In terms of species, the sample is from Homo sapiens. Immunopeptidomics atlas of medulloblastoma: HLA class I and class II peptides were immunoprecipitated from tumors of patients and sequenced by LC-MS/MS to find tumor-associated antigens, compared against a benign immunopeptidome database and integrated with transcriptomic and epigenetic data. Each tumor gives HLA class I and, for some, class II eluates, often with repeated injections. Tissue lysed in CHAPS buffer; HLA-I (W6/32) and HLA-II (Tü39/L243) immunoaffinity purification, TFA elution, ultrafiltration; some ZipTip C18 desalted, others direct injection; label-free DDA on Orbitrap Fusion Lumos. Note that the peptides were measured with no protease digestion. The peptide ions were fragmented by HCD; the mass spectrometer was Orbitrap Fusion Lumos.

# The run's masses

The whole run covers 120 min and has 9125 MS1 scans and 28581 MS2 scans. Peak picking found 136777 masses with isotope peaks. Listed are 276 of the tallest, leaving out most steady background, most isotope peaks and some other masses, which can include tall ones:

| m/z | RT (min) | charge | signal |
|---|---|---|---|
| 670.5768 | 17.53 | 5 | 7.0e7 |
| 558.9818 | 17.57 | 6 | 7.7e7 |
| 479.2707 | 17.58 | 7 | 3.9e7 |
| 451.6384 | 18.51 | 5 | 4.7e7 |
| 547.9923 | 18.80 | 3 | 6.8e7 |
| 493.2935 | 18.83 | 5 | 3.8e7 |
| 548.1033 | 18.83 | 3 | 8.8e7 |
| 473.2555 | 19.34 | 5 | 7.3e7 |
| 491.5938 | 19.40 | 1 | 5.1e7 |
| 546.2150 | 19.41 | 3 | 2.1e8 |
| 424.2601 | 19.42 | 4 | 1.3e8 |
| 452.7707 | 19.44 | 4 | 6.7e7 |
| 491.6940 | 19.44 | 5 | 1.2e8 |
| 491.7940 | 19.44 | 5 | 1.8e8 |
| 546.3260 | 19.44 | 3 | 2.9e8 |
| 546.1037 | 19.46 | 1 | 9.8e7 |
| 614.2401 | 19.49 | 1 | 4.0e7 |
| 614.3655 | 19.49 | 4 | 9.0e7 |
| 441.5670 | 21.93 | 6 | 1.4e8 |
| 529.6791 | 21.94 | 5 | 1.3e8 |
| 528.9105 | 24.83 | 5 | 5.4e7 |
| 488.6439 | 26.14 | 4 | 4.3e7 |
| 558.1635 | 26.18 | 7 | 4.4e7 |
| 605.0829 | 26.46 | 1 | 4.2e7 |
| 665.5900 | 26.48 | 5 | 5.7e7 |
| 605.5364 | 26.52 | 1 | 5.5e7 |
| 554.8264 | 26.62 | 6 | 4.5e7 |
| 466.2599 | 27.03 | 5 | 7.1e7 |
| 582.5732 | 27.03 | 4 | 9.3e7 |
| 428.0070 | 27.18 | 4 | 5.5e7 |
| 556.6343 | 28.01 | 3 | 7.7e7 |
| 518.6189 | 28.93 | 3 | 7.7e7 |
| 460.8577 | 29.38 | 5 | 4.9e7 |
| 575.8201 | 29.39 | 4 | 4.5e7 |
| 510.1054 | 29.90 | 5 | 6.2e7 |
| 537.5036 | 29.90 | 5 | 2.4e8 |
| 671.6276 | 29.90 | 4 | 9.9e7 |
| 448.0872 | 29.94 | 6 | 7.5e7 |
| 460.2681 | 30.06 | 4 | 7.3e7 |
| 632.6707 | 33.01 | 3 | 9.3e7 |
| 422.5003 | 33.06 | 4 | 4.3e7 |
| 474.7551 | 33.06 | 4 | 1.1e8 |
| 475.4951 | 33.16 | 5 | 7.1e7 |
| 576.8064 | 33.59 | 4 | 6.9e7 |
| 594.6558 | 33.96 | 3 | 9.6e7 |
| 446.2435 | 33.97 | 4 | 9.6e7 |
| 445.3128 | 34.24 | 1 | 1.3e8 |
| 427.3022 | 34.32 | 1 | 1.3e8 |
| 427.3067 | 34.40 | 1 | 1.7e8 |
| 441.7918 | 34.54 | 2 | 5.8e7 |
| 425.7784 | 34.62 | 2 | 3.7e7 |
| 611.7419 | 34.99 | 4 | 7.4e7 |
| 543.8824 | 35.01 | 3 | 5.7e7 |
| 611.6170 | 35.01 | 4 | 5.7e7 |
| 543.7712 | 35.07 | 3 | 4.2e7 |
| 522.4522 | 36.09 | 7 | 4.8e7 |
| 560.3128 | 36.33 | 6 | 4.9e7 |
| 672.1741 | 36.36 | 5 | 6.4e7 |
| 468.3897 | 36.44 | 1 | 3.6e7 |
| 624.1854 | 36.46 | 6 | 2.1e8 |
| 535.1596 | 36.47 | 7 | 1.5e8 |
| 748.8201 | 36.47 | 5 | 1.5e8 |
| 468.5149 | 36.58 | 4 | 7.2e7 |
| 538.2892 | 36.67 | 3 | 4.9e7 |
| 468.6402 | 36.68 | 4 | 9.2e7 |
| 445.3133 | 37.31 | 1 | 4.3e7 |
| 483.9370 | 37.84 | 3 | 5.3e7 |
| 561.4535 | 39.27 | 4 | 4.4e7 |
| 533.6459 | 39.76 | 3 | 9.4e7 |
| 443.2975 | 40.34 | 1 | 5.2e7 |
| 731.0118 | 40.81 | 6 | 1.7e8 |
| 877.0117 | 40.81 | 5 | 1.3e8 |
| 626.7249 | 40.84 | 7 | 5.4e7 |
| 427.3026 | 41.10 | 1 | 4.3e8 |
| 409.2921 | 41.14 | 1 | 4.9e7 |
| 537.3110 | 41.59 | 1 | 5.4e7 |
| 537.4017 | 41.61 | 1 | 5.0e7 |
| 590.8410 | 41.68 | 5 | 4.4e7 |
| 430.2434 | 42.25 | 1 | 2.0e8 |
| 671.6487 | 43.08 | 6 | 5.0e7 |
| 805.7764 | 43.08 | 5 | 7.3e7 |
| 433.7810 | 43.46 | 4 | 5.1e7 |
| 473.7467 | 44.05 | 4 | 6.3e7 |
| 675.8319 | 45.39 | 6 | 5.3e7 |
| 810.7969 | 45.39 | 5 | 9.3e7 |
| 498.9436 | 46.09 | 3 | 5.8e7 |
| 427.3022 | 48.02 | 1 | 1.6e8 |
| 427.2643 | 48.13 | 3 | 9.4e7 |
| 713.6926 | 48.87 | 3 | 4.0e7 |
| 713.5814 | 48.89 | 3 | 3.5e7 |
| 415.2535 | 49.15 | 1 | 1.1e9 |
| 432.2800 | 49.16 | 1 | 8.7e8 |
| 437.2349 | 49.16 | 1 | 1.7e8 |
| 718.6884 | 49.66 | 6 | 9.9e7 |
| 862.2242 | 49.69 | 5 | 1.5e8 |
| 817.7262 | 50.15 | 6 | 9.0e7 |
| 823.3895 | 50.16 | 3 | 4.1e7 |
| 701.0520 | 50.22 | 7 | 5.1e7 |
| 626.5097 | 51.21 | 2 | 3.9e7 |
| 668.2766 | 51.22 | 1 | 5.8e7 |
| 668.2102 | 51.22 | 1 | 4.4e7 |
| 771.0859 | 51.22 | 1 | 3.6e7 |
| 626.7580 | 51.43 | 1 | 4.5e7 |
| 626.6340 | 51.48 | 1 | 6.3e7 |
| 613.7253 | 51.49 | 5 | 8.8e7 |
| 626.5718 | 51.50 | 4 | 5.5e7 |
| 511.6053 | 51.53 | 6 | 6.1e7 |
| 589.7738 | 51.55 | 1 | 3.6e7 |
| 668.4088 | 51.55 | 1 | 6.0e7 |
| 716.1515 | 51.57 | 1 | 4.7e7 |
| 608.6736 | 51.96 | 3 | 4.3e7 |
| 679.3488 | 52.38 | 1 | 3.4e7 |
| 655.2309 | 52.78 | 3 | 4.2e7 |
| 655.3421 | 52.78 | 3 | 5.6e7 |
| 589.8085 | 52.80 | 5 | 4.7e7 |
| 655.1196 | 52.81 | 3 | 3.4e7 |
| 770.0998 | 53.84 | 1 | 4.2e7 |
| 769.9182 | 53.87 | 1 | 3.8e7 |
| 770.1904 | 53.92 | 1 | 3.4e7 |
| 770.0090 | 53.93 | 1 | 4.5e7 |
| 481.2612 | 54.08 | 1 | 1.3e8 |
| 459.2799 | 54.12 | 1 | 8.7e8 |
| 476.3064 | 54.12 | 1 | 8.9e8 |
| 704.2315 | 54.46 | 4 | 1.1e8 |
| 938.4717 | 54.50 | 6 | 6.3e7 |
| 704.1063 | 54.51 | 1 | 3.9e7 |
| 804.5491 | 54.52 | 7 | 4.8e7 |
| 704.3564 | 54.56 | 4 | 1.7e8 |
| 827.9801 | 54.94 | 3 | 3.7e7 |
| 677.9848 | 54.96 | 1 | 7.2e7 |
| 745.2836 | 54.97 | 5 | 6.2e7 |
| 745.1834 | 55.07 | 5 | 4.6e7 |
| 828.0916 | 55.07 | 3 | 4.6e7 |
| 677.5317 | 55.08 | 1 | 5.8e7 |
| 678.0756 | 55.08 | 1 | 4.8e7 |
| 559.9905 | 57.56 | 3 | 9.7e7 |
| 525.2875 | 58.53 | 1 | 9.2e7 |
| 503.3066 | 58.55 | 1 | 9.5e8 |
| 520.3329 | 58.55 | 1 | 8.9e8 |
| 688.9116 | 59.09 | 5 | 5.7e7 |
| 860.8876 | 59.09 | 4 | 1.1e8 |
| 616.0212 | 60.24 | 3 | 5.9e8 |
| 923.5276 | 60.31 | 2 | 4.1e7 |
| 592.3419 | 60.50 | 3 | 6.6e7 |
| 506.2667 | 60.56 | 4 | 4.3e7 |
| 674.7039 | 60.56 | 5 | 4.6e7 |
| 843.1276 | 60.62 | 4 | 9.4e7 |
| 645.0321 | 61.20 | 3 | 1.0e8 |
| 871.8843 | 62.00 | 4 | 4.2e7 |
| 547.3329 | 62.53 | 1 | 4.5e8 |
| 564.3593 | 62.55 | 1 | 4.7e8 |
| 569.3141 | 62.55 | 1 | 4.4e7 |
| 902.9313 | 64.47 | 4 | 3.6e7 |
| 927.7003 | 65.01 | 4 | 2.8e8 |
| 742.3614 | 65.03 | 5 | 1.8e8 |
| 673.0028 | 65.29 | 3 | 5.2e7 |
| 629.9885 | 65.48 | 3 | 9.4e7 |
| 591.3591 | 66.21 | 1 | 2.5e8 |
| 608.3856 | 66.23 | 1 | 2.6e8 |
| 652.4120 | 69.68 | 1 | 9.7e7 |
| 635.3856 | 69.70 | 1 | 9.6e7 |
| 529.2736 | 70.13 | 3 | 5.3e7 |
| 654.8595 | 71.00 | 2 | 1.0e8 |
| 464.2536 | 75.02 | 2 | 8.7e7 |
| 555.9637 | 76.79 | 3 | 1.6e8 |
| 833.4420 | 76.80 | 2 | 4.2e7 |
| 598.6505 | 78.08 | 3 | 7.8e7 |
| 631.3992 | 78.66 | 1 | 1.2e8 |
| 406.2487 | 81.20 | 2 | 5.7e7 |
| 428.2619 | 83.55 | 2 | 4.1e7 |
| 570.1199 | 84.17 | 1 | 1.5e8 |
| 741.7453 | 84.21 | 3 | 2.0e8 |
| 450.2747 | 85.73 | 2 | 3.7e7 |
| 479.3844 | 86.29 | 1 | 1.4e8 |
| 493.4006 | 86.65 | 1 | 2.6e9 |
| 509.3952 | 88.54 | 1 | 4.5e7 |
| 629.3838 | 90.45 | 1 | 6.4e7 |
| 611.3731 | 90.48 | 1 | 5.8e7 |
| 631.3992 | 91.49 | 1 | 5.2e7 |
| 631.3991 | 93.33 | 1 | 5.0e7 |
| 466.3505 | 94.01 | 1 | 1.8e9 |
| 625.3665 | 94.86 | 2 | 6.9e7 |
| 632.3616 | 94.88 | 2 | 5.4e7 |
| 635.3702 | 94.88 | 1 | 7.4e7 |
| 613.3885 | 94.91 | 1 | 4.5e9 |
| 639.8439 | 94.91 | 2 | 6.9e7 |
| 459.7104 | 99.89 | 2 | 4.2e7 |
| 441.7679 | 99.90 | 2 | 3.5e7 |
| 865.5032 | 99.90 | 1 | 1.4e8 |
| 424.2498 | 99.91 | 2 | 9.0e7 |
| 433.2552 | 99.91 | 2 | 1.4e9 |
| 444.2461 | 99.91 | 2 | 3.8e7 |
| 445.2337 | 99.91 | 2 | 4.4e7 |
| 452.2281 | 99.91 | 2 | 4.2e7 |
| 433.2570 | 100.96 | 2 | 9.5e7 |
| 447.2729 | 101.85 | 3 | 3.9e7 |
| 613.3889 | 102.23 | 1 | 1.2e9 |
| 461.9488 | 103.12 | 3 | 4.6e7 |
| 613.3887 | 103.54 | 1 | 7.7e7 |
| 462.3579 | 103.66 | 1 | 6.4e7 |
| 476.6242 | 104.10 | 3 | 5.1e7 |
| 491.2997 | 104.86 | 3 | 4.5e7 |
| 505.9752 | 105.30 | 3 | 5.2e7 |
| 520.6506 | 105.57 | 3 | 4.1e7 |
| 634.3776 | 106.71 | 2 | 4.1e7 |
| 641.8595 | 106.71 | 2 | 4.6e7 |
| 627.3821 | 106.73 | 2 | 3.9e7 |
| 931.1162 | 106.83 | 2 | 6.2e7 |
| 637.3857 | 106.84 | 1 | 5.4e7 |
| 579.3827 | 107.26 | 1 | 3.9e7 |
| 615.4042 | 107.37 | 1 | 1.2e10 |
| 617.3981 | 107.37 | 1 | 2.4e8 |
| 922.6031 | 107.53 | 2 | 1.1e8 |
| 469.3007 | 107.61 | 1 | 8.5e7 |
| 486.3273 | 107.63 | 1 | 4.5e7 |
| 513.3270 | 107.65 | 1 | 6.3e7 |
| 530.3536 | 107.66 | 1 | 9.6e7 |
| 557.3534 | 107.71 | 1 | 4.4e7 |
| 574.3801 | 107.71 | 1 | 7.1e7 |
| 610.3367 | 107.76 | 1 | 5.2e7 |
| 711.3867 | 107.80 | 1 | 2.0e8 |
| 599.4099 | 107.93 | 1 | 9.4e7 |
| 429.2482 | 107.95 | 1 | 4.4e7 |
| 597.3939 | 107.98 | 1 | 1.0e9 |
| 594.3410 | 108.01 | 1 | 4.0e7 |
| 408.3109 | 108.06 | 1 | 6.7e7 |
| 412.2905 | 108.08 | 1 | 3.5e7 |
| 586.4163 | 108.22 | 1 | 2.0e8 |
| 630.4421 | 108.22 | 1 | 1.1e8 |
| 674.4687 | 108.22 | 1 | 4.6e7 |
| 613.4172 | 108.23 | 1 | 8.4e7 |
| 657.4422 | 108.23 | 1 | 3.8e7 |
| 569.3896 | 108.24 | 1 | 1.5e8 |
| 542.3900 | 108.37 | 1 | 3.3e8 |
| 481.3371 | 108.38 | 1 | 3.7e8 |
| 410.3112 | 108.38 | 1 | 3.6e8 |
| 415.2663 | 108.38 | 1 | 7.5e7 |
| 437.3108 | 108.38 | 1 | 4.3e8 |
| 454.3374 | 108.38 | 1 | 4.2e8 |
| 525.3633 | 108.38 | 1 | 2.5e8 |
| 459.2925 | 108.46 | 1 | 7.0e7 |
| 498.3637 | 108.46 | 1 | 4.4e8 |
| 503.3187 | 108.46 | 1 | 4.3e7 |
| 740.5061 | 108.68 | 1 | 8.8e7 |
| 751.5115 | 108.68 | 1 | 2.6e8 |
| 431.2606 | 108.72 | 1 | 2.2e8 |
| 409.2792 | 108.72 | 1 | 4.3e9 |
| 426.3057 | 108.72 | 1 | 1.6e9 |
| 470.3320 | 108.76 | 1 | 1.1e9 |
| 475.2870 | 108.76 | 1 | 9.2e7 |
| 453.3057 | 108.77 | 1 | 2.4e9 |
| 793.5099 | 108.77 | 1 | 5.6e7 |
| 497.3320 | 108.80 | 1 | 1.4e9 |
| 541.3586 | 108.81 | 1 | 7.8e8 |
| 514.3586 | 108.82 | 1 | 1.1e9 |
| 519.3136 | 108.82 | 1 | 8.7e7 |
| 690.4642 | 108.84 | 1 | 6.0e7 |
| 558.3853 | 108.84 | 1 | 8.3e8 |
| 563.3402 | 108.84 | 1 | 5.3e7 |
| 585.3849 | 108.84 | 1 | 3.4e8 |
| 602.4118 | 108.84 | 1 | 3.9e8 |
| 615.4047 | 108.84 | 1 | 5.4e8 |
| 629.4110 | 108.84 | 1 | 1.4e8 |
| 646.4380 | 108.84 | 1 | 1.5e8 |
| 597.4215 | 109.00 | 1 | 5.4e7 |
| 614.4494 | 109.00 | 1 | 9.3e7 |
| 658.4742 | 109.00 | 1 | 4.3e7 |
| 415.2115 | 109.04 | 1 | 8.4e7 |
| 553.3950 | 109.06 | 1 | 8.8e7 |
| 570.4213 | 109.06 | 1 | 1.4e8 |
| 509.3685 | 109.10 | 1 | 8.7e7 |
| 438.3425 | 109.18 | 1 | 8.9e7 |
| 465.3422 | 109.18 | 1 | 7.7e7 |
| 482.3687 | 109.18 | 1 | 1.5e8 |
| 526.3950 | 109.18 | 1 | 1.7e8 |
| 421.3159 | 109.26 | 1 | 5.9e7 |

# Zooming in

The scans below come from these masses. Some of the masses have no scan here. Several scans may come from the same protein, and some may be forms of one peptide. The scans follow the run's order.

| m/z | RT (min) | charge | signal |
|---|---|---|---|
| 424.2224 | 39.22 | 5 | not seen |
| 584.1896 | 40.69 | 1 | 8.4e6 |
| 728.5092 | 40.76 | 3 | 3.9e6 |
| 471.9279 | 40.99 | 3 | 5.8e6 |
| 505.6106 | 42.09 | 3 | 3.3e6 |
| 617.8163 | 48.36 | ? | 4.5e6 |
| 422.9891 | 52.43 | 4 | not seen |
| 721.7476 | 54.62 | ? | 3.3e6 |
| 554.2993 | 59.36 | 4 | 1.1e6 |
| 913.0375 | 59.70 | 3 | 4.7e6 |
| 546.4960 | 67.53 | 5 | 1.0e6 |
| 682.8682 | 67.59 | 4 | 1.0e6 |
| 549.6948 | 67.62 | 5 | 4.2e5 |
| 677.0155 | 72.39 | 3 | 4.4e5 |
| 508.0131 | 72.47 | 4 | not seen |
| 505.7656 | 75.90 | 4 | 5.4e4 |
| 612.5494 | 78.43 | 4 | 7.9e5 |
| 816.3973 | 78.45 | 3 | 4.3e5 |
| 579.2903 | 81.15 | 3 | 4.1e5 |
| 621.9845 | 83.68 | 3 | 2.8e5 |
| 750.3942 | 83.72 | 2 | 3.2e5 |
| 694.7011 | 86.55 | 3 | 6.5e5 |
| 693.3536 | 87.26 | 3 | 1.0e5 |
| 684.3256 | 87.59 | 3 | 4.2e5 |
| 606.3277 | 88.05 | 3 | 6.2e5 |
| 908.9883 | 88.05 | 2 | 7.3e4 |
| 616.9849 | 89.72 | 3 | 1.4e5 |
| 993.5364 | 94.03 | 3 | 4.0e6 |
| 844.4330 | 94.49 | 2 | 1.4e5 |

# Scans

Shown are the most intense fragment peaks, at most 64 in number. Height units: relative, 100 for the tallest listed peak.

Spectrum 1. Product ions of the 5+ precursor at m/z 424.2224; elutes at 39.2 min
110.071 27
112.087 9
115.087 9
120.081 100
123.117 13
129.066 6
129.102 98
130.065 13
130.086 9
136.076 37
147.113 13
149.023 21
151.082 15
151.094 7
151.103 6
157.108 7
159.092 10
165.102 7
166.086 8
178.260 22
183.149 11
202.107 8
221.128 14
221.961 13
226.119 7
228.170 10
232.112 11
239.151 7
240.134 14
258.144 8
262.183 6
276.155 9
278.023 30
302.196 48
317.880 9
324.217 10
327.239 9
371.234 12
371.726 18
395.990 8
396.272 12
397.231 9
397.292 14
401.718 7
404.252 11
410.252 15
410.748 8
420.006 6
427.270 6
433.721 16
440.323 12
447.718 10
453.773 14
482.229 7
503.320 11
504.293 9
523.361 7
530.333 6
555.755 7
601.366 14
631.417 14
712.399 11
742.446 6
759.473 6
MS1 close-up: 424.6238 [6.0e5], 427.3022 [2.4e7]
Peptide: KM(ox)REWFSETFQKVKEK (0.95)
Protein: Apolipoprotein C-I (APOC1, P02654)
Fragment annotation: 112.087 Imm-R-NH3, 120.081 Imm-F, 129.102 y1-H2O, 130.086 y1-NH3, 147.113 y1, 159.092 Imm-W, 258.144 y2-H2O, 276.155 y2, 371.234 y6-H2O^2+, 371.726 y6-NH3^2+, 404.252 y3, 447.718 b6^2+, 453.773 y7^2+, 482.229 b7-H2O^2+, 503.320 y4, 504.293 y8^2+, 555.755 b8^2+, 631.417 y5, 742.446 y6-NH3, 759.473 y6

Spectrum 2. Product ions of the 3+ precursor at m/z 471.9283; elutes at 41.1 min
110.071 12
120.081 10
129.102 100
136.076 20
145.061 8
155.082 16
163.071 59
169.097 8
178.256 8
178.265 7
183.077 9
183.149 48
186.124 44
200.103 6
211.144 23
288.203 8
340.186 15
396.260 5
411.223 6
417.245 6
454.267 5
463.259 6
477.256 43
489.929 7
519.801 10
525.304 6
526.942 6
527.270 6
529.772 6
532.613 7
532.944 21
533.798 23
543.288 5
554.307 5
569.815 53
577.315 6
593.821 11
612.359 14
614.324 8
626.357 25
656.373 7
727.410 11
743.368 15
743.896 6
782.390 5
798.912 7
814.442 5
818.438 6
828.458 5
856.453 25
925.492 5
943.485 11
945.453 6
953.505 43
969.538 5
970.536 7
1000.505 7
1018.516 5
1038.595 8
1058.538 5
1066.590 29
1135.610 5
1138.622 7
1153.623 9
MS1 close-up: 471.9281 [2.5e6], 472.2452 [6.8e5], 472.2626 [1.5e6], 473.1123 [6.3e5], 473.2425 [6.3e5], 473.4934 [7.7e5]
Peptide: GKPIEASIRGELSG (0.90)
Protein: Annexin A6 (ANXA6, P08133)
Fragment annotation: 145.061 y2-H2O, 163.071 y2, 169.097 b2-NH3, 186.124 b2, 340.186 int(PIE), 396.260 b4, 411.223 int(PIEA), 525.304 b5, 569.815 b11^2+, 626.357 b12^2+, 818.438 y8, 1000.505 y10-H2O, 1018.516 y10, 1138.622 b11

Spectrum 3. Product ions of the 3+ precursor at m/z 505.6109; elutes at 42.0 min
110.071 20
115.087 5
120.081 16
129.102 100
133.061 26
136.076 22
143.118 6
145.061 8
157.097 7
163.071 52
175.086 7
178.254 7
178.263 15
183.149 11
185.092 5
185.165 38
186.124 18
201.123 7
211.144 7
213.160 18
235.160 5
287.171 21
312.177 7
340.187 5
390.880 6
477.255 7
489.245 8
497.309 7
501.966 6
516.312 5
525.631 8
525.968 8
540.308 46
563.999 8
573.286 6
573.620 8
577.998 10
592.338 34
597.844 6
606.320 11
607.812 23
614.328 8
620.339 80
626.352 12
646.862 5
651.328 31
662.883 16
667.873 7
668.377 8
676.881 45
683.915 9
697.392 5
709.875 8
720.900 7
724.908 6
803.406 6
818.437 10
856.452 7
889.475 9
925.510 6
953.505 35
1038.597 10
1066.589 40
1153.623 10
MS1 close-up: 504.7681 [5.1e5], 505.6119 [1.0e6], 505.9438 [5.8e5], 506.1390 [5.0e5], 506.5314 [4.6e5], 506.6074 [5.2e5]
Compared with scan 2, the neutral mass is about 101.05 Da heavier. The peaks in common include scan 2's y2 and y8. Moved by the same mass, divided by the ion's charge: that scan's b2 to 287.171 (b3 here), b4 to 497.309 (b5 here), b5 to 626.352 (b6 here), b11^2+ to 620.339 (b12^2+ here), b12^2+ to 676.881 (b13^2+ here).
Peptide: TGKPIEASIRGELSG (0.90)
Protein: Annexin A6 (ANXA6, P08133)
Fragment annotation: 145.061 y2-H2O, 163.071 y2, 287.171 b3, 340.187 int(PIE), 497.309 b5, 606.320 y12-NH3^2+, 620.339 b12^2+, 626.352 b6, 667.873 b13-H2O^2+, 668.377 b13-H2O^2+ M+1, 676.881 b13^2+, 697.392 b7, 818.437 y8, 889.475 y9

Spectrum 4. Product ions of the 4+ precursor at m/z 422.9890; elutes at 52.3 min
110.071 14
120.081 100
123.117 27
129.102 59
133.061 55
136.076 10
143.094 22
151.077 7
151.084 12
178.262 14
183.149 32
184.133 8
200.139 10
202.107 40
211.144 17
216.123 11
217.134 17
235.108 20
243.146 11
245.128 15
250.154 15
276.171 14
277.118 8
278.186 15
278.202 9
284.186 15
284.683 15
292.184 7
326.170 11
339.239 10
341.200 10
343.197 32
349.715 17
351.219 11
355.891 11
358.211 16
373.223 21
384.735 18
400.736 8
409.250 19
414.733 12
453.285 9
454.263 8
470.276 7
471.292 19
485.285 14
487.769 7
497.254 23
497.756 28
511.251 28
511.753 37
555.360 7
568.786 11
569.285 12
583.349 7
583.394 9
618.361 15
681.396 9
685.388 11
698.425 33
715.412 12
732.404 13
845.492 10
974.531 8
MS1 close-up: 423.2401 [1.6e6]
Peptide: KKVNIDFEPFKPIN (0.99)
Protein: Eukaryotic peptide chain release factor subunit 1 (ETF1, P62495)
Fragment annotation: 120.081 Imm-F, 129.102 b2^2+, 133.061 y1, 183.149 int(PI-CO), 211.144 int(PI), 217.134 int(PF-CO), 245.128 int(PF), 276.171 int(FK), 277.118 int(FE), 326.170 y3-NH3, 339.239 b3-NH3, 341.200 b6-NH3^2+, 343.197 y3, 349.715 b6^2+, 358.211 y6^2+, 373.223 int(PFK), 414.733 b7-NH3^2+, 453.285 b4-NH3, 454.263 y4-NH3, 470.276 int(PFKP), 471.292 y4, 487.769 b8^2+, 583.394 b5, 618.361 y5, 681.396 b6-NH3, 698.425 b6, 715.412 y6, 845.492 b7, 974.531 b8

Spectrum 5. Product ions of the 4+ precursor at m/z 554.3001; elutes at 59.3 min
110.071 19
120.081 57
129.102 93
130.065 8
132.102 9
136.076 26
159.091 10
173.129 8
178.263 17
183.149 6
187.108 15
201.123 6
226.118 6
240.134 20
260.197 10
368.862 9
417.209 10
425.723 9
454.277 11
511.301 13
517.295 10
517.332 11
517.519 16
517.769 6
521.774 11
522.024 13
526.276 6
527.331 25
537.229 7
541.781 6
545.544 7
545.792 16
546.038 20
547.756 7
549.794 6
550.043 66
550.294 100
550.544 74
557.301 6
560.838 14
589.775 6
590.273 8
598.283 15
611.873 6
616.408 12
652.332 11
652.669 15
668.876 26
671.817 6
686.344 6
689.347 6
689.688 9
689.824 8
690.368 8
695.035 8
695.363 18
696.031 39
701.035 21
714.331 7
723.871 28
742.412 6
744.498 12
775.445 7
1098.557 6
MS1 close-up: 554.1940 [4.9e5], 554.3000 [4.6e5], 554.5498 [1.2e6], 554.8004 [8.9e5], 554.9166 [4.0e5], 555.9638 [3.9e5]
Peptide: KMREWFSETFQKVKEKL (0.99)
Protein: Apolipoprotein C-I (APOC1, P02654)
Fragment annotation: 120.081 Imm-F, 132.102 y1, 159.091 Imm-W, 260.197 y2, 517.332 y4, 547.756 b8^2+, 549.794 prec-H2O^4+, 550.043 prec-NH3^4+, 550.294 prec-NH3^4+ M+1, 550.544 prec-NH3^4+ M+2, 557.301 y13^3+, 560.838 y9^2+, 589.775 b9-NH3^2+, 590.273 b9-NH3^2+ M+1, 598.283 b9^2+, 616.408 y5, 652.332 b15^3+, 652.669 b15^3+ M+1, 668.876 y11^2+, 671.817 b10^2+, 695.035 b16^3+, 696.031 y16^3+, 714.331 b5-NH3, 742.412 y12^2+, 744.498 y6

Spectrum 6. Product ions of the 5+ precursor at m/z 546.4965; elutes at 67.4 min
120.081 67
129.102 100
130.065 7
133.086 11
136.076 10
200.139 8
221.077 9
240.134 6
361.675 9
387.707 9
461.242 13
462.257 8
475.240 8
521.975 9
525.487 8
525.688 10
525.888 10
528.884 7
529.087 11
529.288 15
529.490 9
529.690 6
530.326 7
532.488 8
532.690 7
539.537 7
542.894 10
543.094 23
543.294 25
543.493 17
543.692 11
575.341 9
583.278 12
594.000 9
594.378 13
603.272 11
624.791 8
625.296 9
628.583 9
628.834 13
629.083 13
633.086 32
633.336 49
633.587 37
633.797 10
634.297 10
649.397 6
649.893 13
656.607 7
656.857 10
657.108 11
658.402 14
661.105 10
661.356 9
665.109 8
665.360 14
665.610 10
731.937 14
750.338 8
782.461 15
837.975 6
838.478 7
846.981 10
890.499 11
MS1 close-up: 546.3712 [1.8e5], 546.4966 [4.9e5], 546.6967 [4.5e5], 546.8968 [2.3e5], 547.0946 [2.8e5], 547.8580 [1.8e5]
Peptide: AKMREWFSETFQKVKEKLKIDS (0.99)
Protein: Apolipoprotein C-I (APOC1, P02654)
Fragment annotation: 120.081 Imm-F, 200.139 b2, 221.077 y2, 462.257 y4, 475.240 b7^2+, 521.975 y13^3+, 530.326 y9^2+, 542.894 prec-H2O^5+, 543.094 prec-NH3^5+, 543.294 prec-NH3^5+ M+1, 543.493 prec-NH3^5+ M+2, 543.692 prec-NH3^5+ M+3, 575.341 y5, 583.278 b9^2+, 594.000 y15^3+, 594.378 y10^2+, 603.272 int(MREW), 624.791 b10-H2O^2+, 625.296 b10-H2O^2+ M+1, 633.797 b10^2+, 634.297 b10^2+ M+1, 649.397 y11-H2O^2+, 649.893 y11-NH3^2+, 658.402 y11^2+, 731.937 y12^2+, 782.461 y13^2+, 837.975 y14-H2O^2+, 838.478 y14-H2O^2+ M+1, 846.981 y14^2+, 890.499 y15^2+

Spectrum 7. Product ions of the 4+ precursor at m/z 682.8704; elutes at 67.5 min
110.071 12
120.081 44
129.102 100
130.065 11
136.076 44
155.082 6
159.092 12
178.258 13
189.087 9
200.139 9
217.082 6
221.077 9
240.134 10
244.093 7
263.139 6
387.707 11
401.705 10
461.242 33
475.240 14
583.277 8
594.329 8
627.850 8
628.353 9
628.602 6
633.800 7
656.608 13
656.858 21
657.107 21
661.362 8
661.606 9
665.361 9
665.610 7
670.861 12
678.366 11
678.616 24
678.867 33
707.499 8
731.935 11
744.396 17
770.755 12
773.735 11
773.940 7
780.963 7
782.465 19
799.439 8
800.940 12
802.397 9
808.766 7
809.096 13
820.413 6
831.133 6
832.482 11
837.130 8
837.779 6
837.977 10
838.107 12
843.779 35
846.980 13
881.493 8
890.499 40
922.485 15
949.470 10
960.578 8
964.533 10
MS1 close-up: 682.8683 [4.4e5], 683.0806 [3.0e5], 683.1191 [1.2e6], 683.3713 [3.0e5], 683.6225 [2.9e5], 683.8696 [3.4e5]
The same neutral mass as scan 6, in a different charge state and at about the same time. Shared peaks include that scan's b7^2+, b9^2+, b10^2+, y2, y12^2+, y13^2+, y14^2+ and y15^2+.
Peptide: AKMREWFSETFQKVKEKLKIDS (0.90)
Protein: Apolipoprotein C-I (APOC1, P02654)
Fragment annotation: 120.081 Imm-F, 159.092 Imm-W, 200.139 b2, 221.077 y2, 401.705 b6^2+, 475.240 b7^2+, 583.277 b9^2+, 633.800 b10^2+, 678.366 prec-H2O^4+, 678.616 prec-NH3^4+, 678.867 prec-NH3^4+ M+1, 731.935 y12^2+, 773.940 y13-NH3^2+, 782.465 y13^2+, 802.397 b6, 832.482 y7, 837.977 y14-H2O^2+, 843.779 y20^3+, 846.980 y14^2+, 881.493 y15-H2O^2+, 890.499 y15^2+, 949.470 b7, 960.578 y8

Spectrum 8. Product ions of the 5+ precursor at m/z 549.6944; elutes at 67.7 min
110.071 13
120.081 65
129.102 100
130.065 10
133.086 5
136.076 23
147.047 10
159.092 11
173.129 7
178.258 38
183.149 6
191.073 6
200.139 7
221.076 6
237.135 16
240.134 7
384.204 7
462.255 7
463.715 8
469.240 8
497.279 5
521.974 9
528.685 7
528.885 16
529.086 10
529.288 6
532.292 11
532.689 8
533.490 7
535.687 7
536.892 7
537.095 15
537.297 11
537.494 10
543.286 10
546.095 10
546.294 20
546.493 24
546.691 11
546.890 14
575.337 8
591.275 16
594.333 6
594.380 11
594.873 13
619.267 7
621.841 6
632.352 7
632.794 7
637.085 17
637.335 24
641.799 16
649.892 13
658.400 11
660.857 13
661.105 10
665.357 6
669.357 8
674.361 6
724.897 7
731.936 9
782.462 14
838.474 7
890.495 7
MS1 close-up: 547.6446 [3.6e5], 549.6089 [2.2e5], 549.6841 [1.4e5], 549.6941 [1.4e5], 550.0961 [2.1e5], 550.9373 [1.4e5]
Relative to scan 7, this peptide measures about 15.98 Da heavier. The peaks in common include scan 7's b2, y2, y12^2+, y13^2+ and y15^2+. Moved by the same mass, divided by the ion's charge: scan 7's b9^2+ to 591.275, b10^2+ to 641.799.
Peptide: AKM(ox)REWFSETFQKVKEKLKIDS (0.85)
Protein: Apolipoprotein C-I (APOC1, P02654)
Fragment annotation: 120.081 Imm-F, 159.092 Imm-W, 200.139 b2, 221.076 y2, 462.255 y4, 521.974 y13^3+, 536.892 prec-CH4SO^5+, 537.095 prec-CH4SO^5+ M+1, 537.297 prec-CH4SO^5+ M+2, 537.494 prec-CH4SO^5+ M+3, 546.095 prec-H2O^5+, 546.294 prec-NH3^5+, 546.493 prec-NH3^5+ M+1, 546.691 prec-NH3^5+ M+2, 546.890 prec-NH3^5+ M+3, 575.337 y5, 591.275 b9^2+, 619.267 int(M(ox)REW), 632.794 b10-H2O^2+, 641.799 b10^2+, 649.892 y11-NH3^2+, 658.400 y11^2+, 731.936 y12^2+, 782.462 y13^2+, 838.474 y14-NH3^2+, 890.495 y15^2+

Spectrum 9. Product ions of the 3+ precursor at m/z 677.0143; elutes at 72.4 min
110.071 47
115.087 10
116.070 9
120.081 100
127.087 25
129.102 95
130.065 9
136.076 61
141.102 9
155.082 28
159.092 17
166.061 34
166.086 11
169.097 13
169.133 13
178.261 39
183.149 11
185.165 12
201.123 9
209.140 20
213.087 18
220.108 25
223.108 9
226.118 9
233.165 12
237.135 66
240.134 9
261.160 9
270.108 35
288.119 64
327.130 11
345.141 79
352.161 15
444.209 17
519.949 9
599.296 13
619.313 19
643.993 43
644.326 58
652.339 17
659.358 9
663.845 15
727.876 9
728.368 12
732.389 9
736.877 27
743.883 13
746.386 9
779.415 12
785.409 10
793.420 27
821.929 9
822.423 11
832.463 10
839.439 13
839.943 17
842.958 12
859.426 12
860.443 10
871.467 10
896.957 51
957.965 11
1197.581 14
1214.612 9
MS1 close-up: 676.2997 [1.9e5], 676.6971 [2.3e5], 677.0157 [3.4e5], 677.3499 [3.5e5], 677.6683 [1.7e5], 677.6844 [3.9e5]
Peptide: VHDIRWNFEKFLVGPDG (0.90)
Protein: Epididymal secretory glutathione peroxidase (GPX5, O75715) (or a close relative)
Fragment annotation: 110.071 Imm-H, 120.081 Imm-F, 127.087 int(GP-CO), 155.082 int(GP), 159.092 Imm-W, 209.140 a2, 213.087 int(PD), 233.165 int(FL-CO), 237.135 b2, 261.160 int(FL), 270.108 y3-H2O, 288.119 y3, 327.130 y4-H2O, 345.141 y4, 352.161 b3, 444.209 y5, 599.296 b9^2+, 643.993 y16^3+, 644.326 y16^3+ M+1, 727.876 b11-H2O^2+, 728.368 b11-NH3^2+, 736.877 b11^2+, 793.420 b12^2+, 832.463 y8, 839.439 y14^2+, 839.943 y14^2+ M+1, 842.958 b13^2+, 871.467 b14^2+, 896.957 y15^2+, 1197.581 b9

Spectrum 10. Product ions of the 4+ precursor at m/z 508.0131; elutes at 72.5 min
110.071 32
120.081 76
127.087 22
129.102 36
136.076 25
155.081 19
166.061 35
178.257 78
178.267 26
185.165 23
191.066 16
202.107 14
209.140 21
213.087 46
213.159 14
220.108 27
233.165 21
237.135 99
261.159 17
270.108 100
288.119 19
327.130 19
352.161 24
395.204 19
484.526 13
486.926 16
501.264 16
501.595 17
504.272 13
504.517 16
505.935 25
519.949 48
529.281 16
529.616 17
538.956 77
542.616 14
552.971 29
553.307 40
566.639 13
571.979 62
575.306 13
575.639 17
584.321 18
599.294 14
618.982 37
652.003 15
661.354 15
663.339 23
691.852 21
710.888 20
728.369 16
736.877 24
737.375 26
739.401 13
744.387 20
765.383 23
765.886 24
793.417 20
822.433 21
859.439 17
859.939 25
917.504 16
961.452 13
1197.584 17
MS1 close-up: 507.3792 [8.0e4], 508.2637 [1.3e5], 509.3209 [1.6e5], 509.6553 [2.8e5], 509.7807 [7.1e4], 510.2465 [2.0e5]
The same neutral mass as scan 9, in a different charge state and at about the same time. The peaks in common include that scan's b2, b3, b9, b9^2+, b11^2+, b12^2+ and y3.
Peptide: VHDIRWNFEKFLVGPDG (0.99)
Protein: Epididymal secretory glutathione peroxidase (GPX5, O75715) (or a close relative)
Fragment annotation: 110.071 Imm-H, 120.081 Imm-F, 191.066 y2, 209.140 a2, 237.135 b2, 270.108 y3-H2O, 288.119 y3, 327.130 y4-H2O, 352.161 b3, 529.281 b12^3+, 529.616 b12^3+ M+1, 599.294 b9^2+, 652.003 b16^3+, 663.339 b10^2+, 728.369 b11-NH3^2+, 736.877 b11^2+, 737.375 b11^2+ M+1, 793.417 b12^2+, 1197.584 b9

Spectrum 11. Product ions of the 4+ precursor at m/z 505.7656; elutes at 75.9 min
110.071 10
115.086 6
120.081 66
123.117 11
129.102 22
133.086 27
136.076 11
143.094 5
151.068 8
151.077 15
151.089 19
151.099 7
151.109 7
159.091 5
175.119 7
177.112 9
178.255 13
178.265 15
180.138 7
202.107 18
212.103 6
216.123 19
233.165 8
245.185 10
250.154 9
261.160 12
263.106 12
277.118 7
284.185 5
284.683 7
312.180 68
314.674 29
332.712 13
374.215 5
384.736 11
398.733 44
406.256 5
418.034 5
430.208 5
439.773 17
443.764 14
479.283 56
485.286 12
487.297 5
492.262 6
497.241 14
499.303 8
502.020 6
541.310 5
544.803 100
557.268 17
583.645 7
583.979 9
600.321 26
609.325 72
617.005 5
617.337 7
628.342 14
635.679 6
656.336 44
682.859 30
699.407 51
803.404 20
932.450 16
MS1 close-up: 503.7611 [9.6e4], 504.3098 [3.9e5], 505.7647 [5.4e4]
Peptide: DGVREVFEMATRAALQAR (0.99)
Protein: Transforming protein RhoA (RHOA, P61586)
Fragment annotation: 120.081 Imm-F, 175.119 y1, 277.118 int(FE), 374.215 y3, 443.764 y8^2+, 479.283 y9^2+, 487.297 y4, 541.310 y5-NH3, 544.803 y10^2+, 557.268 b5, 583.645 y15^3+, 583.979 y15^3+ M+1, 600.321 y11-H2O^2+, 609.325 y11^2+, 628.342 a6, 635.679 y17^3+, 656.336 b6, 682.859 y12^2+, 803.404 b7, 932.450 b8

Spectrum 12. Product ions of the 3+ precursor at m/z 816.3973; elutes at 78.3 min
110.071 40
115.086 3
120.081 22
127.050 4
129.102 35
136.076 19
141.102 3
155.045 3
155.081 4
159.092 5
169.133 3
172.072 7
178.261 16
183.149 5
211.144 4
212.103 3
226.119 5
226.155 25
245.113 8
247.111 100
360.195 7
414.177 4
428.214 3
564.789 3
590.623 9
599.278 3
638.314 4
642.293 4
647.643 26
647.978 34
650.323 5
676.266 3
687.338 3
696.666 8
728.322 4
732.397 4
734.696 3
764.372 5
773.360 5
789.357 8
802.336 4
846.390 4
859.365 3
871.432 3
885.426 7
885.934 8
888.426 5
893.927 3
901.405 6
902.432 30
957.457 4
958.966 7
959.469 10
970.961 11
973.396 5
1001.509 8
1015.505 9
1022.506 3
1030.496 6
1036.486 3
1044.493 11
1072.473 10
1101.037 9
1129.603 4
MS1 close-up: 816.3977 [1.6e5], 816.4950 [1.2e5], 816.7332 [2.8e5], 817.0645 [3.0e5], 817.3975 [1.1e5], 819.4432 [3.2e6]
Peptide: GNPKSDEMNVKVLDFEHFLPM (0.99)
Protein: Myosin light polypeptide 6 (MYL6, P60660)
Fragment annotation: 110.071 Imm-H, 120.081 Imm-F, 155.045 b2-NH3, 172.072 b2, 183.149 int(LP-CO), 211.144 int(LP), 212.103 int(NP), 226.155 int(PK), 247.111 y2, 360.195 y3, 414.177 int(FEH), 428.214 int(PKSD), 599.278 b6, 650.323 b12^2+, 728.322 b7, 764.372 b14^2+, 773.360 y6, 859.365 b8, 893.927 b16-NH3^2+, 902.432 b16^2+, 970.961 b17^2+, 973.396 b9, 1044.493 b18^2+, 1072.473 b10, 1101.037 b19^2+

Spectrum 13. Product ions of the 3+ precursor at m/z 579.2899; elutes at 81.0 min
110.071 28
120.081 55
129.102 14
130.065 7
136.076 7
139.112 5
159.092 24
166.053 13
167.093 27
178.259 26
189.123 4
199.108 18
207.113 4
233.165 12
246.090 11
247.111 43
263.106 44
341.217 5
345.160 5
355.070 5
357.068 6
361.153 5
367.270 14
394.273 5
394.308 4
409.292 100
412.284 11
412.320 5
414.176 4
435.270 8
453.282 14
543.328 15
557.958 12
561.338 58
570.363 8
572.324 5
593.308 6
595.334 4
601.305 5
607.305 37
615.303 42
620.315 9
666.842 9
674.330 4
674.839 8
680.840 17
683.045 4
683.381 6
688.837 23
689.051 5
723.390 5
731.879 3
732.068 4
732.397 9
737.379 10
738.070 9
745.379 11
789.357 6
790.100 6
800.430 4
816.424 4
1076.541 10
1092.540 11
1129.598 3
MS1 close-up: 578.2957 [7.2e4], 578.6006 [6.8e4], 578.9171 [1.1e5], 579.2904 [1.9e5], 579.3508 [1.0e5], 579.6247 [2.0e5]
Peptide: MNVKVLDFEHFLPM(ox) (0.99)
Protein: Myosin light polypeptide 6 (MYL6, P60660)
Fragment annotation: 110.071 Imm-H, 120.081 Imm-F, 166.053 y1, 199.108 y2-CH4SO, 246.090 b2, 263.106 y2, 345.160 b3, 414.176 int(FEH), 557.958 prec-CH4SO^3+, 572.324 b5, 607.305 b10^2+, 680.840 b11^2+, 737.379 b12^2+, 789.357 y6, 800.430 b7, 1076.541 b9

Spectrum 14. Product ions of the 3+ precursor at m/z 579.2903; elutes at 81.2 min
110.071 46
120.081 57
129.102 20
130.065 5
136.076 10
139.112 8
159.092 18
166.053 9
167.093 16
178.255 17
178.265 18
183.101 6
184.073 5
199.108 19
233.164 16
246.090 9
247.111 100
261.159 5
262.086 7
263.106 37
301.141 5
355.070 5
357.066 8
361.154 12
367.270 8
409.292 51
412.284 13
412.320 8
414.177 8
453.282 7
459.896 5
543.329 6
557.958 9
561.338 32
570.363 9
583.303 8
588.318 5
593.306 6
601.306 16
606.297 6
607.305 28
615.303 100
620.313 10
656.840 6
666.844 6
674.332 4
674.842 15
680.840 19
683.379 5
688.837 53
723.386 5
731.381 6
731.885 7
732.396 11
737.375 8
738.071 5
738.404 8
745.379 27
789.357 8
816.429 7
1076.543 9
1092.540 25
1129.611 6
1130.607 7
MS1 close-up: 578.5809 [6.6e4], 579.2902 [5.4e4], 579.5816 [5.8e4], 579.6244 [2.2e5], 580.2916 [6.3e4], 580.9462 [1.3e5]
Compared with scan 12, the neutral mass is about 711.32 Da lighter. The peaks in common include scan 12's y2. Shifted by that mass, divided by the ion's charge: that scan's b10 to 361.154 (b3 here), b17^2+ to 615.303 (b10^2+ here), b18^2+ to 688.837 (b11^2+ here), b19^2+ to 745.379 (b12^2+ here).
Peptide: M(ox)NVKVLDFEHFLPM (0.99)
Protein: Myosin light polypeptide 6 (MYL6, P60660)
Fragment annotation: 110.071 Imm-H, 120.081 Imm-F, 233.164 int(FL-CO), 247.111 y2, 261.159 int(FL), 262.086 b2, 361.154 b3, 414.177 int(FEH), 557.958 prec-CH4SO^3+, 588.318 b5, 606.297 b10-H2O^2+, 615.303 b10^2+, 688.837 b11^2+, 745.379 b12^2+, 816.429 b7, 1092.540 b9

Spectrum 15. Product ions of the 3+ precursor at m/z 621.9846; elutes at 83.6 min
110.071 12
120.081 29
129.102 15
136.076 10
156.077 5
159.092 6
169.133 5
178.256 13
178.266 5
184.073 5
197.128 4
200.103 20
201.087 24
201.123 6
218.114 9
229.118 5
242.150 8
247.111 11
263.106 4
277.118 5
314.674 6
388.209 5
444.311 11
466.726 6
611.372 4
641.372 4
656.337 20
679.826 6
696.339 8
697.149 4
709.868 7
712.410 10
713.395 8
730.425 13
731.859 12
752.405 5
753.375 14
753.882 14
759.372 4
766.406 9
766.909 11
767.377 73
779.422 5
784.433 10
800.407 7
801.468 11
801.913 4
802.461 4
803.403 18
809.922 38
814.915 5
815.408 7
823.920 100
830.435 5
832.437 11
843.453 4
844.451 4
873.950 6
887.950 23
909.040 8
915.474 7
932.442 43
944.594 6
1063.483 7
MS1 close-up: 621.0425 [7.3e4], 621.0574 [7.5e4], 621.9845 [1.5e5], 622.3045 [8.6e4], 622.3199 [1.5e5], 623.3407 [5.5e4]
Against scan 11, this peptide measures about 156.10 Da lighter. Recurring here: that scan's b6, b7 and b8. Moved by the same mass: scan 11's y3 to 218.114 (y2 here).
Peptide: DGVREVFEMATRAALQA (0.99)
Protein: Transforming protein RhoA (RHOA, P61586)
Fragment annotation: 120.081 Imm-F, 200.103 y2-H2O, 201.087 y2-NH3, 201.123 int(EV-CO), 218.114 y2, 229.118 int(EV), 242.150 int(LQ), 277.118 int(FE), 466.726 b8^2+, 656.337 b6, 696.339 b12^2+, 712.410 y7-H2O, 713.395 y7-NH3, 730.425 y7, 731.859 b13^2+, 767.377 b14^2+, 784.433 y8-NH3, 803.403 b7, 814.915 b15-H2O^2+, 815.408 b15-NH3^2+, 823.920 b15^2+, 887.950 b16^2+, 915.474 y9-NH3, 932.442 b8, 1063.483 b9

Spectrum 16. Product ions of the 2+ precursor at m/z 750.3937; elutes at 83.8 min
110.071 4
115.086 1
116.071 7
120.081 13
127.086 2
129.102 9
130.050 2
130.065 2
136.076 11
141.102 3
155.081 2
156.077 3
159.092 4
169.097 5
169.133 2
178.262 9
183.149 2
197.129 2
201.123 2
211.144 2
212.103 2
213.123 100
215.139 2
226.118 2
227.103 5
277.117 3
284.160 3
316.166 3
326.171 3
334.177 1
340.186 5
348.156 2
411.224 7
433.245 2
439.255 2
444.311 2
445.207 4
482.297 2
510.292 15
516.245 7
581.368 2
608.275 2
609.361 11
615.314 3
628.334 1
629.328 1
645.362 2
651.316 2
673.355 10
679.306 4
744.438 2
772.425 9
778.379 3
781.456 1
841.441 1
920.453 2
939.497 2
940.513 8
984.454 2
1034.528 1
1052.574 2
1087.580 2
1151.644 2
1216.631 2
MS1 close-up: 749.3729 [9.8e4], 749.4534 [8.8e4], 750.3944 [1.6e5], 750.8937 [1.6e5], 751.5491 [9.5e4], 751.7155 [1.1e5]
Peptide: VPEIAVYPAFEAPP (0.99)
Protein: Lysosomal-associated transmembrane protein 4A (LAPTM4A, Q15012)
Fragment annotation: 116.071 y1, 120.081 Imm-F, 136.076 Imm-Y, 141.102 int(PA-CO), 169.097 int(PA), 169.133 a2, 197.129 b2, 213.123 y2, 227.103 int(PE), 277.117 int(FE), 284.160 y3, 316.166 int(PAF), 326.171 b3, 334.177 int(AVY), 340.186 int(PEI), 348.156 int(AFE), 411.224 int(PEIA), 439.255 b4, 445.207 int(PAFE), 482.297 a5, 510.292 b5, 516.245 int(PAFEA), 581.368 a6, 609.361 b6, 673.355 int(PEIAVY), 772.425 b7, 940.513 b9, 1087.580 b10, 1216.631 b11

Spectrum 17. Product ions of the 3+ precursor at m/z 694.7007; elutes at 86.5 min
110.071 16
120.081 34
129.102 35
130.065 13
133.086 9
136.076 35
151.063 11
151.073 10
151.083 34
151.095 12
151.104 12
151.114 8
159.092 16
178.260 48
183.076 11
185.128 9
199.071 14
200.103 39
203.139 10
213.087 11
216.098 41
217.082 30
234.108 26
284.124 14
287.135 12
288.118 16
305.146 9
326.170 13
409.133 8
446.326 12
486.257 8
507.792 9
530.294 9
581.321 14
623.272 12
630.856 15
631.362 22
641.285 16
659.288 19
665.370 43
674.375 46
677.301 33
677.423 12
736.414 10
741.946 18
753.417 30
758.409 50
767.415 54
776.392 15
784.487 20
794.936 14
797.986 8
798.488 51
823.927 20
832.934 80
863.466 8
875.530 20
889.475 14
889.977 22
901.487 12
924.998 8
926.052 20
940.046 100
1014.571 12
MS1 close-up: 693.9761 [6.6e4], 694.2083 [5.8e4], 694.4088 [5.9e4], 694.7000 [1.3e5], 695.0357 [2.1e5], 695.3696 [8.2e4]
Peptide: LPDPKNVHIFVSWMIAQS (0.99)
Protein: ADP/ATP translocase 1 (SLC25A4, P12235)
Fragment annotation: 110.071 Imm-H, 120.081 Imm-F, 159.092 Imm-W, 185.128 int(IA), 200.103 int(AQ), 213.087 int(PD), 216.098 y2-H2O, 217.082 y2-NH3, 234.108 y2, 287.135 y3-H2O, 288.118 y3-NH3, 305.146 y3, 326.170 b3, 507.792 b9^2+, 581.321 b10^2+, 630.856 b11^2+, 631.362 b11^2+ M+1, 674.375 b12^2+, 758.409 b13-H2O^2+, 767.415 b13^2+, 823.927 b14-H2O^2+, 832.934 b14^2+, 889.475 b15^2+, 889.977 b15^2+ M+1, 901.487 b8, 924.998 b16^2+, 1014.571 b9

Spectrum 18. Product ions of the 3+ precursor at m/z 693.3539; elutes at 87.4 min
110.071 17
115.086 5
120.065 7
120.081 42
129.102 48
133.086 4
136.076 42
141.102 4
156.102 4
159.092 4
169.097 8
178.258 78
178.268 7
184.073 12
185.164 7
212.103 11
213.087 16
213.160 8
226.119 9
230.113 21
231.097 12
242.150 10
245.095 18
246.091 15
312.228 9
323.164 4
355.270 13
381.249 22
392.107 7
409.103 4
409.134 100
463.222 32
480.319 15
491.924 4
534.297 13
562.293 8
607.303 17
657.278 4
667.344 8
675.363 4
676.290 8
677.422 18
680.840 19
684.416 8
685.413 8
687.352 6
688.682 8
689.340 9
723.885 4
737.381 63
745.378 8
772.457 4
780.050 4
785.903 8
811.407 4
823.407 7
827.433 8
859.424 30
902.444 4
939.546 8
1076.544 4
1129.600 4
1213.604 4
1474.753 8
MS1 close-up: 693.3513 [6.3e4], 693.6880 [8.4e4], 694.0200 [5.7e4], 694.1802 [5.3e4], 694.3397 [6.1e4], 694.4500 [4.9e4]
Against scan 13, the neutral mass is about 342.19 Da heavier. The peaks in common include that scan's b2, b9, b10^2+, b11^2+ and b12^2+.
Peptide: MNVKVLDFEHFLPM(ox)LQT (0.99)
Protein: Myosin light polypeptide 6 (MYL6, P60660)
Fragment annotation: 110.071 Imm-H, 120.065 y1, 120.081 Imm-F, 230.113 y2-H2O, 231.097 y2-NH3, 246.091 b2, 607.303 b10^2+, 680.840 b11^2+, 687.352 prec-H2O^3+, 737.381 b12^2+, 785.903 b13^2+, 859.424 b14^2+, 1076.544 b9, 1213.604 b10

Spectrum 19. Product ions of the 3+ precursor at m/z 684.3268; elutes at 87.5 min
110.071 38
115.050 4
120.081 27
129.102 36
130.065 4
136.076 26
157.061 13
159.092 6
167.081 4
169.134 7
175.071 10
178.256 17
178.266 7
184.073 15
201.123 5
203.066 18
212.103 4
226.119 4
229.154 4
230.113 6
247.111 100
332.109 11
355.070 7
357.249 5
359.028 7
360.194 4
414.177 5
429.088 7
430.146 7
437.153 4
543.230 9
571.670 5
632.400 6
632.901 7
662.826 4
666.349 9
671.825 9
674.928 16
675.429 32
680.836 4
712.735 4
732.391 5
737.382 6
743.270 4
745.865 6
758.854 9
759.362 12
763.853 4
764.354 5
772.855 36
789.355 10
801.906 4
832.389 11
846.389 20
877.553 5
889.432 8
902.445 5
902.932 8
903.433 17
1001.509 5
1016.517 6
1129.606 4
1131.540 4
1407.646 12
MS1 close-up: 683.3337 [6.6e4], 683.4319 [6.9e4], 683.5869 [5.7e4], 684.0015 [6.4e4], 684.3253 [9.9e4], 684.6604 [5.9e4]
Relative to scan 12, this peptide measures about 396.21 Da lighter. The peaks in common include scan 12's y2 and y3. Shifted by that mass, divided by the ion's charge: scan 12's b6 to 203.066 (b2 here), b7 to 332.109 (b3 here), b17^2+ to 772.855 (b13^2+ here), b18^2+ to 846.389 (b14^2+ here), b19^2+ to 902.932 (b15^2+ here).
Peptide: SDEMNVKVLDFEHFLPM (0.99)
Protein: Myosin light polypeptide 6 (MYL6, P60660)
Fragment annotation: 110.071 Imm-H, 120.081 Imm-F, 175.071 a2, 203.066 b2, 247.111 y2, 332.109 b3, 360.194 y3, 414.177 int(FEH), 763.853 b13-H2O^2+, 764.354 b13-H2O^2+ M+1, 772.855 b13^2+, 846.389 b14^2+, 902.932 b15^2+, 1016.517 b9, 1131.540 b10, 1407.646 b12

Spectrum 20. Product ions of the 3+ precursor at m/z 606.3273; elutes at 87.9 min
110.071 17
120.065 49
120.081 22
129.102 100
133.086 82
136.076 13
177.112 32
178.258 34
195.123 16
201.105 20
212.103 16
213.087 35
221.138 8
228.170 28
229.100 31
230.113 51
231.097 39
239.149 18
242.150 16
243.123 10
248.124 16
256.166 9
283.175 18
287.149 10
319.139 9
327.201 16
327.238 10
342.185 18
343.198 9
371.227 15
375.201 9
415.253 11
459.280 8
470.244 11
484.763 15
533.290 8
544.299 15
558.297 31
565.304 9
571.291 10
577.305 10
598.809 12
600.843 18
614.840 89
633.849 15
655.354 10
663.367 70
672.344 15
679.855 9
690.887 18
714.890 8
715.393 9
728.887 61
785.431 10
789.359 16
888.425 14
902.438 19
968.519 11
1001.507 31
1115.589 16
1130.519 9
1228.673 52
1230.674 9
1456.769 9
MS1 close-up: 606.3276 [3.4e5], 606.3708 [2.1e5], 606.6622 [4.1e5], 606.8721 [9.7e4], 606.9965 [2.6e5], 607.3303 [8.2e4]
Peptide: VKVLDFEHFLPMLQT (0.99)
Protein: Myosin light polypeptide 6 (MYL6, P60660)
Fragment annotation: 110.071 Imm-H, 120.065 y1, 120.081 Imm-F, 201.105 int(PM-CO), 228.170 b2, 229.100 int(PM), 230.113 y2-H2O, 231.097 y2-NH3, 242.150 int(LQ), 248.124 y2, 327.238 b3, 342.185 int(LPM), 343.198 y3-H2O, 470.244 int(PMLQ), 484.763 b8^2+, 558.297 b9^2+, 571.291 y5-H2O, 614.840 b10^2+, 663.367 b11^2+, 728.887 b12^2+, 785.431 b13^2+, 968.519 b8, 1115.589 b9, 1228.673 b10, 1456.769 b12

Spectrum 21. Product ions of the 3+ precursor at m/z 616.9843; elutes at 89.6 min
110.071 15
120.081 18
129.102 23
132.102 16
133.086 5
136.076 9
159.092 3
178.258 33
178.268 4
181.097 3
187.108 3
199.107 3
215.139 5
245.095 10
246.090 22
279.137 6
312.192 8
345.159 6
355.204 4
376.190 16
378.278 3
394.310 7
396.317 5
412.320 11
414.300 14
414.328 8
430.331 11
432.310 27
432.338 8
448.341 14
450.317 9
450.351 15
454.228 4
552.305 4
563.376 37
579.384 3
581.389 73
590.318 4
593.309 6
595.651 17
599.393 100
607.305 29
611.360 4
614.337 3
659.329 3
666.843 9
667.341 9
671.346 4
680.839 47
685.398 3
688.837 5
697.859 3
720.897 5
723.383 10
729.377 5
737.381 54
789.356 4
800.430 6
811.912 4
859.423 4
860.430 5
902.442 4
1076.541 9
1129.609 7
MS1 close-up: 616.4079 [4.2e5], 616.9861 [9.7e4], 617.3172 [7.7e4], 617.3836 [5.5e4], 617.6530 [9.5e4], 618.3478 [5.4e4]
Relative to scan 13, the neutral mass is about 113.08 Da heavier. Recurring here: scan 13's b2, b3, b7, b9, b10^2+, b11^2+ and b12^2+. Moved by the same mass: that scan's b5 to 685.398 (b6 here), y1 to 279.137 (y2 here), y2 to 376.190 (y3 here), y6 to 902.442 (y7 here).
Peptide: MNVKVLDFEHFLPM(ox)L (0.99)
Protein: Myosin light polypeptide 6 (MYL6, P60660)
Fragment annotation: 110.071 Imm-H, 120.081 Imm-F, 132.102 y1, 215.139 y2-CH4SO, 246.090 b2, 279.137 y2, 312.192 y3-CH4SO, 345.159 b3, 376.190 y3, 595.651 prec-CH4SO^3+, 607.305 b10^2+, 680.839 b11^2+, 685.398 b6, 737.381 b12^2+, 800.430 b7, 859.423 b14^2+, 902.442 y7, 1076.541 b9

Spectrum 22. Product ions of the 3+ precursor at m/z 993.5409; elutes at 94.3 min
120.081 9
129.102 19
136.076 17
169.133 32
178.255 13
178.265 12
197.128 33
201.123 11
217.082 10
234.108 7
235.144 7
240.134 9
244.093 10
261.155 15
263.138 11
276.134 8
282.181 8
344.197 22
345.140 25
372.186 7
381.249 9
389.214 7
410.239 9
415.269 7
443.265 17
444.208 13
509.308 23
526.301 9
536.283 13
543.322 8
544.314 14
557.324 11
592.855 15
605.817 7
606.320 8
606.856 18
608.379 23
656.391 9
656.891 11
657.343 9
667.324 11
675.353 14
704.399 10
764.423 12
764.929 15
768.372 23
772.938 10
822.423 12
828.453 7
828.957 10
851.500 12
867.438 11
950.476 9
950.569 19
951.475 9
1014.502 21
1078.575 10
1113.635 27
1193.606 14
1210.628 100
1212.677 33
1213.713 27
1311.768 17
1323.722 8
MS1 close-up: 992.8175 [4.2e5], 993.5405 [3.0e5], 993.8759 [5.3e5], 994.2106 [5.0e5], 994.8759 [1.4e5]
Peptide: no reliable match

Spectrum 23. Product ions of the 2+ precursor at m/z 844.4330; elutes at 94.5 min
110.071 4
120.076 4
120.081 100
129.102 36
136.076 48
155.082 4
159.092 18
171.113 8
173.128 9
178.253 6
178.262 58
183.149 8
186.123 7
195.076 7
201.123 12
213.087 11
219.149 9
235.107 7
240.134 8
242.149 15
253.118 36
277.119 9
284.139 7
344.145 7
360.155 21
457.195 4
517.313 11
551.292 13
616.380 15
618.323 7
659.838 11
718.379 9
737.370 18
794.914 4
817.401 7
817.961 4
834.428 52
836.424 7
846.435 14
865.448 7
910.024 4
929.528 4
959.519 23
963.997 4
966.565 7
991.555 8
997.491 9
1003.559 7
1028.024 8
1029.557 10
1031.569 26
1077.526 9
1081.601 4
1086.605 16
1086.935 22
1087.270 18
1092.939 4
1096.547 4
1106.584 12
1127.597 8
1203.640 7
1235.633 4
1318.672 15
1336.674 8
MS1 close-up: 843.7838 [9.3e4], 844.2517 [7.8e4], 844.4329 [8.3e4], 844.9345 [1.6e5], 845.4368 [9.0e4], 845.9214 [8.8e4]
Peptide: LQKFVDDLFETVFS (0.99)
Protein: Plexin-A3 (PLXNA3, P51805)
Fragment annotation: 120.081 Imm-F, 235.107 y2-H2O, 242.149 b2, 253.118 y2, 344.145 int(DDL), 517.313 b4, 616.380 b5, 618.323 b10^2+, 659.838 b11-H2O^2+, 718.379 b12^2+, 846.435 b7, 959.519 b8, 1106.584 b9, 1235.633 b10, 1318.672 b11-H2O, 1336.674 b11

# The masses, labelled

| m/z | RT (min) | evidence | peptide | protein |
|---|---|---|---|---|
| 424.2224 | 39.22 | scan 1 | KM(ox)REWFSETFQKVKEK | APOC1 |
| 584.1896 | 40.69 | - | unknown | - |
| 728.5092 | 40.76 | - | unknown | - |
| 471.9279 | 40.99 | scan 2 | GKPIEASIRGELSG | ANXA6 |
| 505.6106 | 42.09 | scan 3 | TGKPIEASIRGELSG | ANXA6 |
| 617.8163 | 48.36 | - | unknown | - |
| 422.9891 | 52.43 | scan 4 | KKVNIDFEPFKPIN | ETF1 |
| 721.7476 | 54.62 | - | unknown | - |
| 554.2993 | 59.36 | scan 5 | KMREWFSETFQKVKEKL | APOC1 |
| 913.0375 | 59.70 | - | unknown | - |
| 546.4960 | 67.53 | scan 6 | AKMREWFSETFQKVKEKLKIDS | APOC1 |
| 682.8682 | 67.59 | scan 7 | AKMREWFSETFQKVKEKLKIDS | APOC1 |
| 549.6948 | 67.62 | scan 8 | AKM(ox)REWFSETFQKVKEKLKIDS | APOC1 |
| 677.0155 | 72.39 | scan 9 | VHDIRWNFEKFLVGPDG | GPX5 (or a close relative) |
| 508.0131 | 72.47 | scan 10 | VHDIRWNFEKFLVGPDG | GPX5 (or a close relative) |
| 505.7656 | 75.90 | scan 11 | DGVREVFEMATRAALQAR | RHOA |
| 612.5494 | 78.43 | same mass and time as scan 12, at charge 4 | GNPKSDEMNVKVLDFEHFLPM | MYL6 |
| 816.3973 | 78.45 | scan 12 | GNPKSDEMNVKVLDFEHFLPM | MYL6 |
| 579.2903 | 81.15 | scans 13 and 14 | M(ox)NVKVLDFEHFLPM | MYL6 |
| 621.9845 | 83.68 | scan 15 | DGVREVFEMATRAALQA | RHOA |
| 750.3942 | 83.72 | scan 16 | VPEIAVYPAFEAPP | LAPTM4A |
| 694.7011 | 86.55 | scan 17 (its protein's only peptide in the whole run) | LPDPKNVHIFVSWMIAQS | SLC25A4 (rests on one peptide) |
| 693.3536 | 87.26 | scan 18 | MNVKVLDFEHFLPM(ox)LQT | MYL6 |
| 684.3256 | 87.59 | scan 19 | SDEMNVKVLDFEHFLPM | MYL6 |
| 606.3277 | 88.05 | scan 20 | VKVLDFEHFLPMLQT | MYL6 |
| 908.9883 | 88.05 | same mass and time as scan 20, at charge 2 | VKVLDFEHFLPMLQT | MYL6 |
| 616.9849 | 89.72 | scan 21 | MNVKVLDFEHFLPM(ox)L | MYL6 |
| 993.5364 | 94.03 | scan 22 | unknown | - |
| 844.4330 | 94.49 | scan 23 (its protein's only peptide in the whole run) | LQKFVDDLFETVFS | PLXNA3 (rests on one peptide) |

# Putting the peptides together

- Scans 1, 5, 6, 7 and 8: 3 peptides of Apolipoprotein C-I (APOC1, P02654). These scans cover residues 62-83 of its 83 residues.
- Scans 2 and 3: 2 peptides of Annexin A6 (ANXA6, P08133). These scans cover residues 222-236 of its 673 residues.
- Scans 11 and 15: 2 peptides of Transforming protein RhoA (RHOA, P61586). These scans cover residues 165-182 of its 193 residues.
- Scans 12, 13, 14, 18, 19, 20 and 21: 6 peptides of Myosin light polypeptide 6 (MYL6, P60660). These scans cover residues 53-76 of its 151 residues.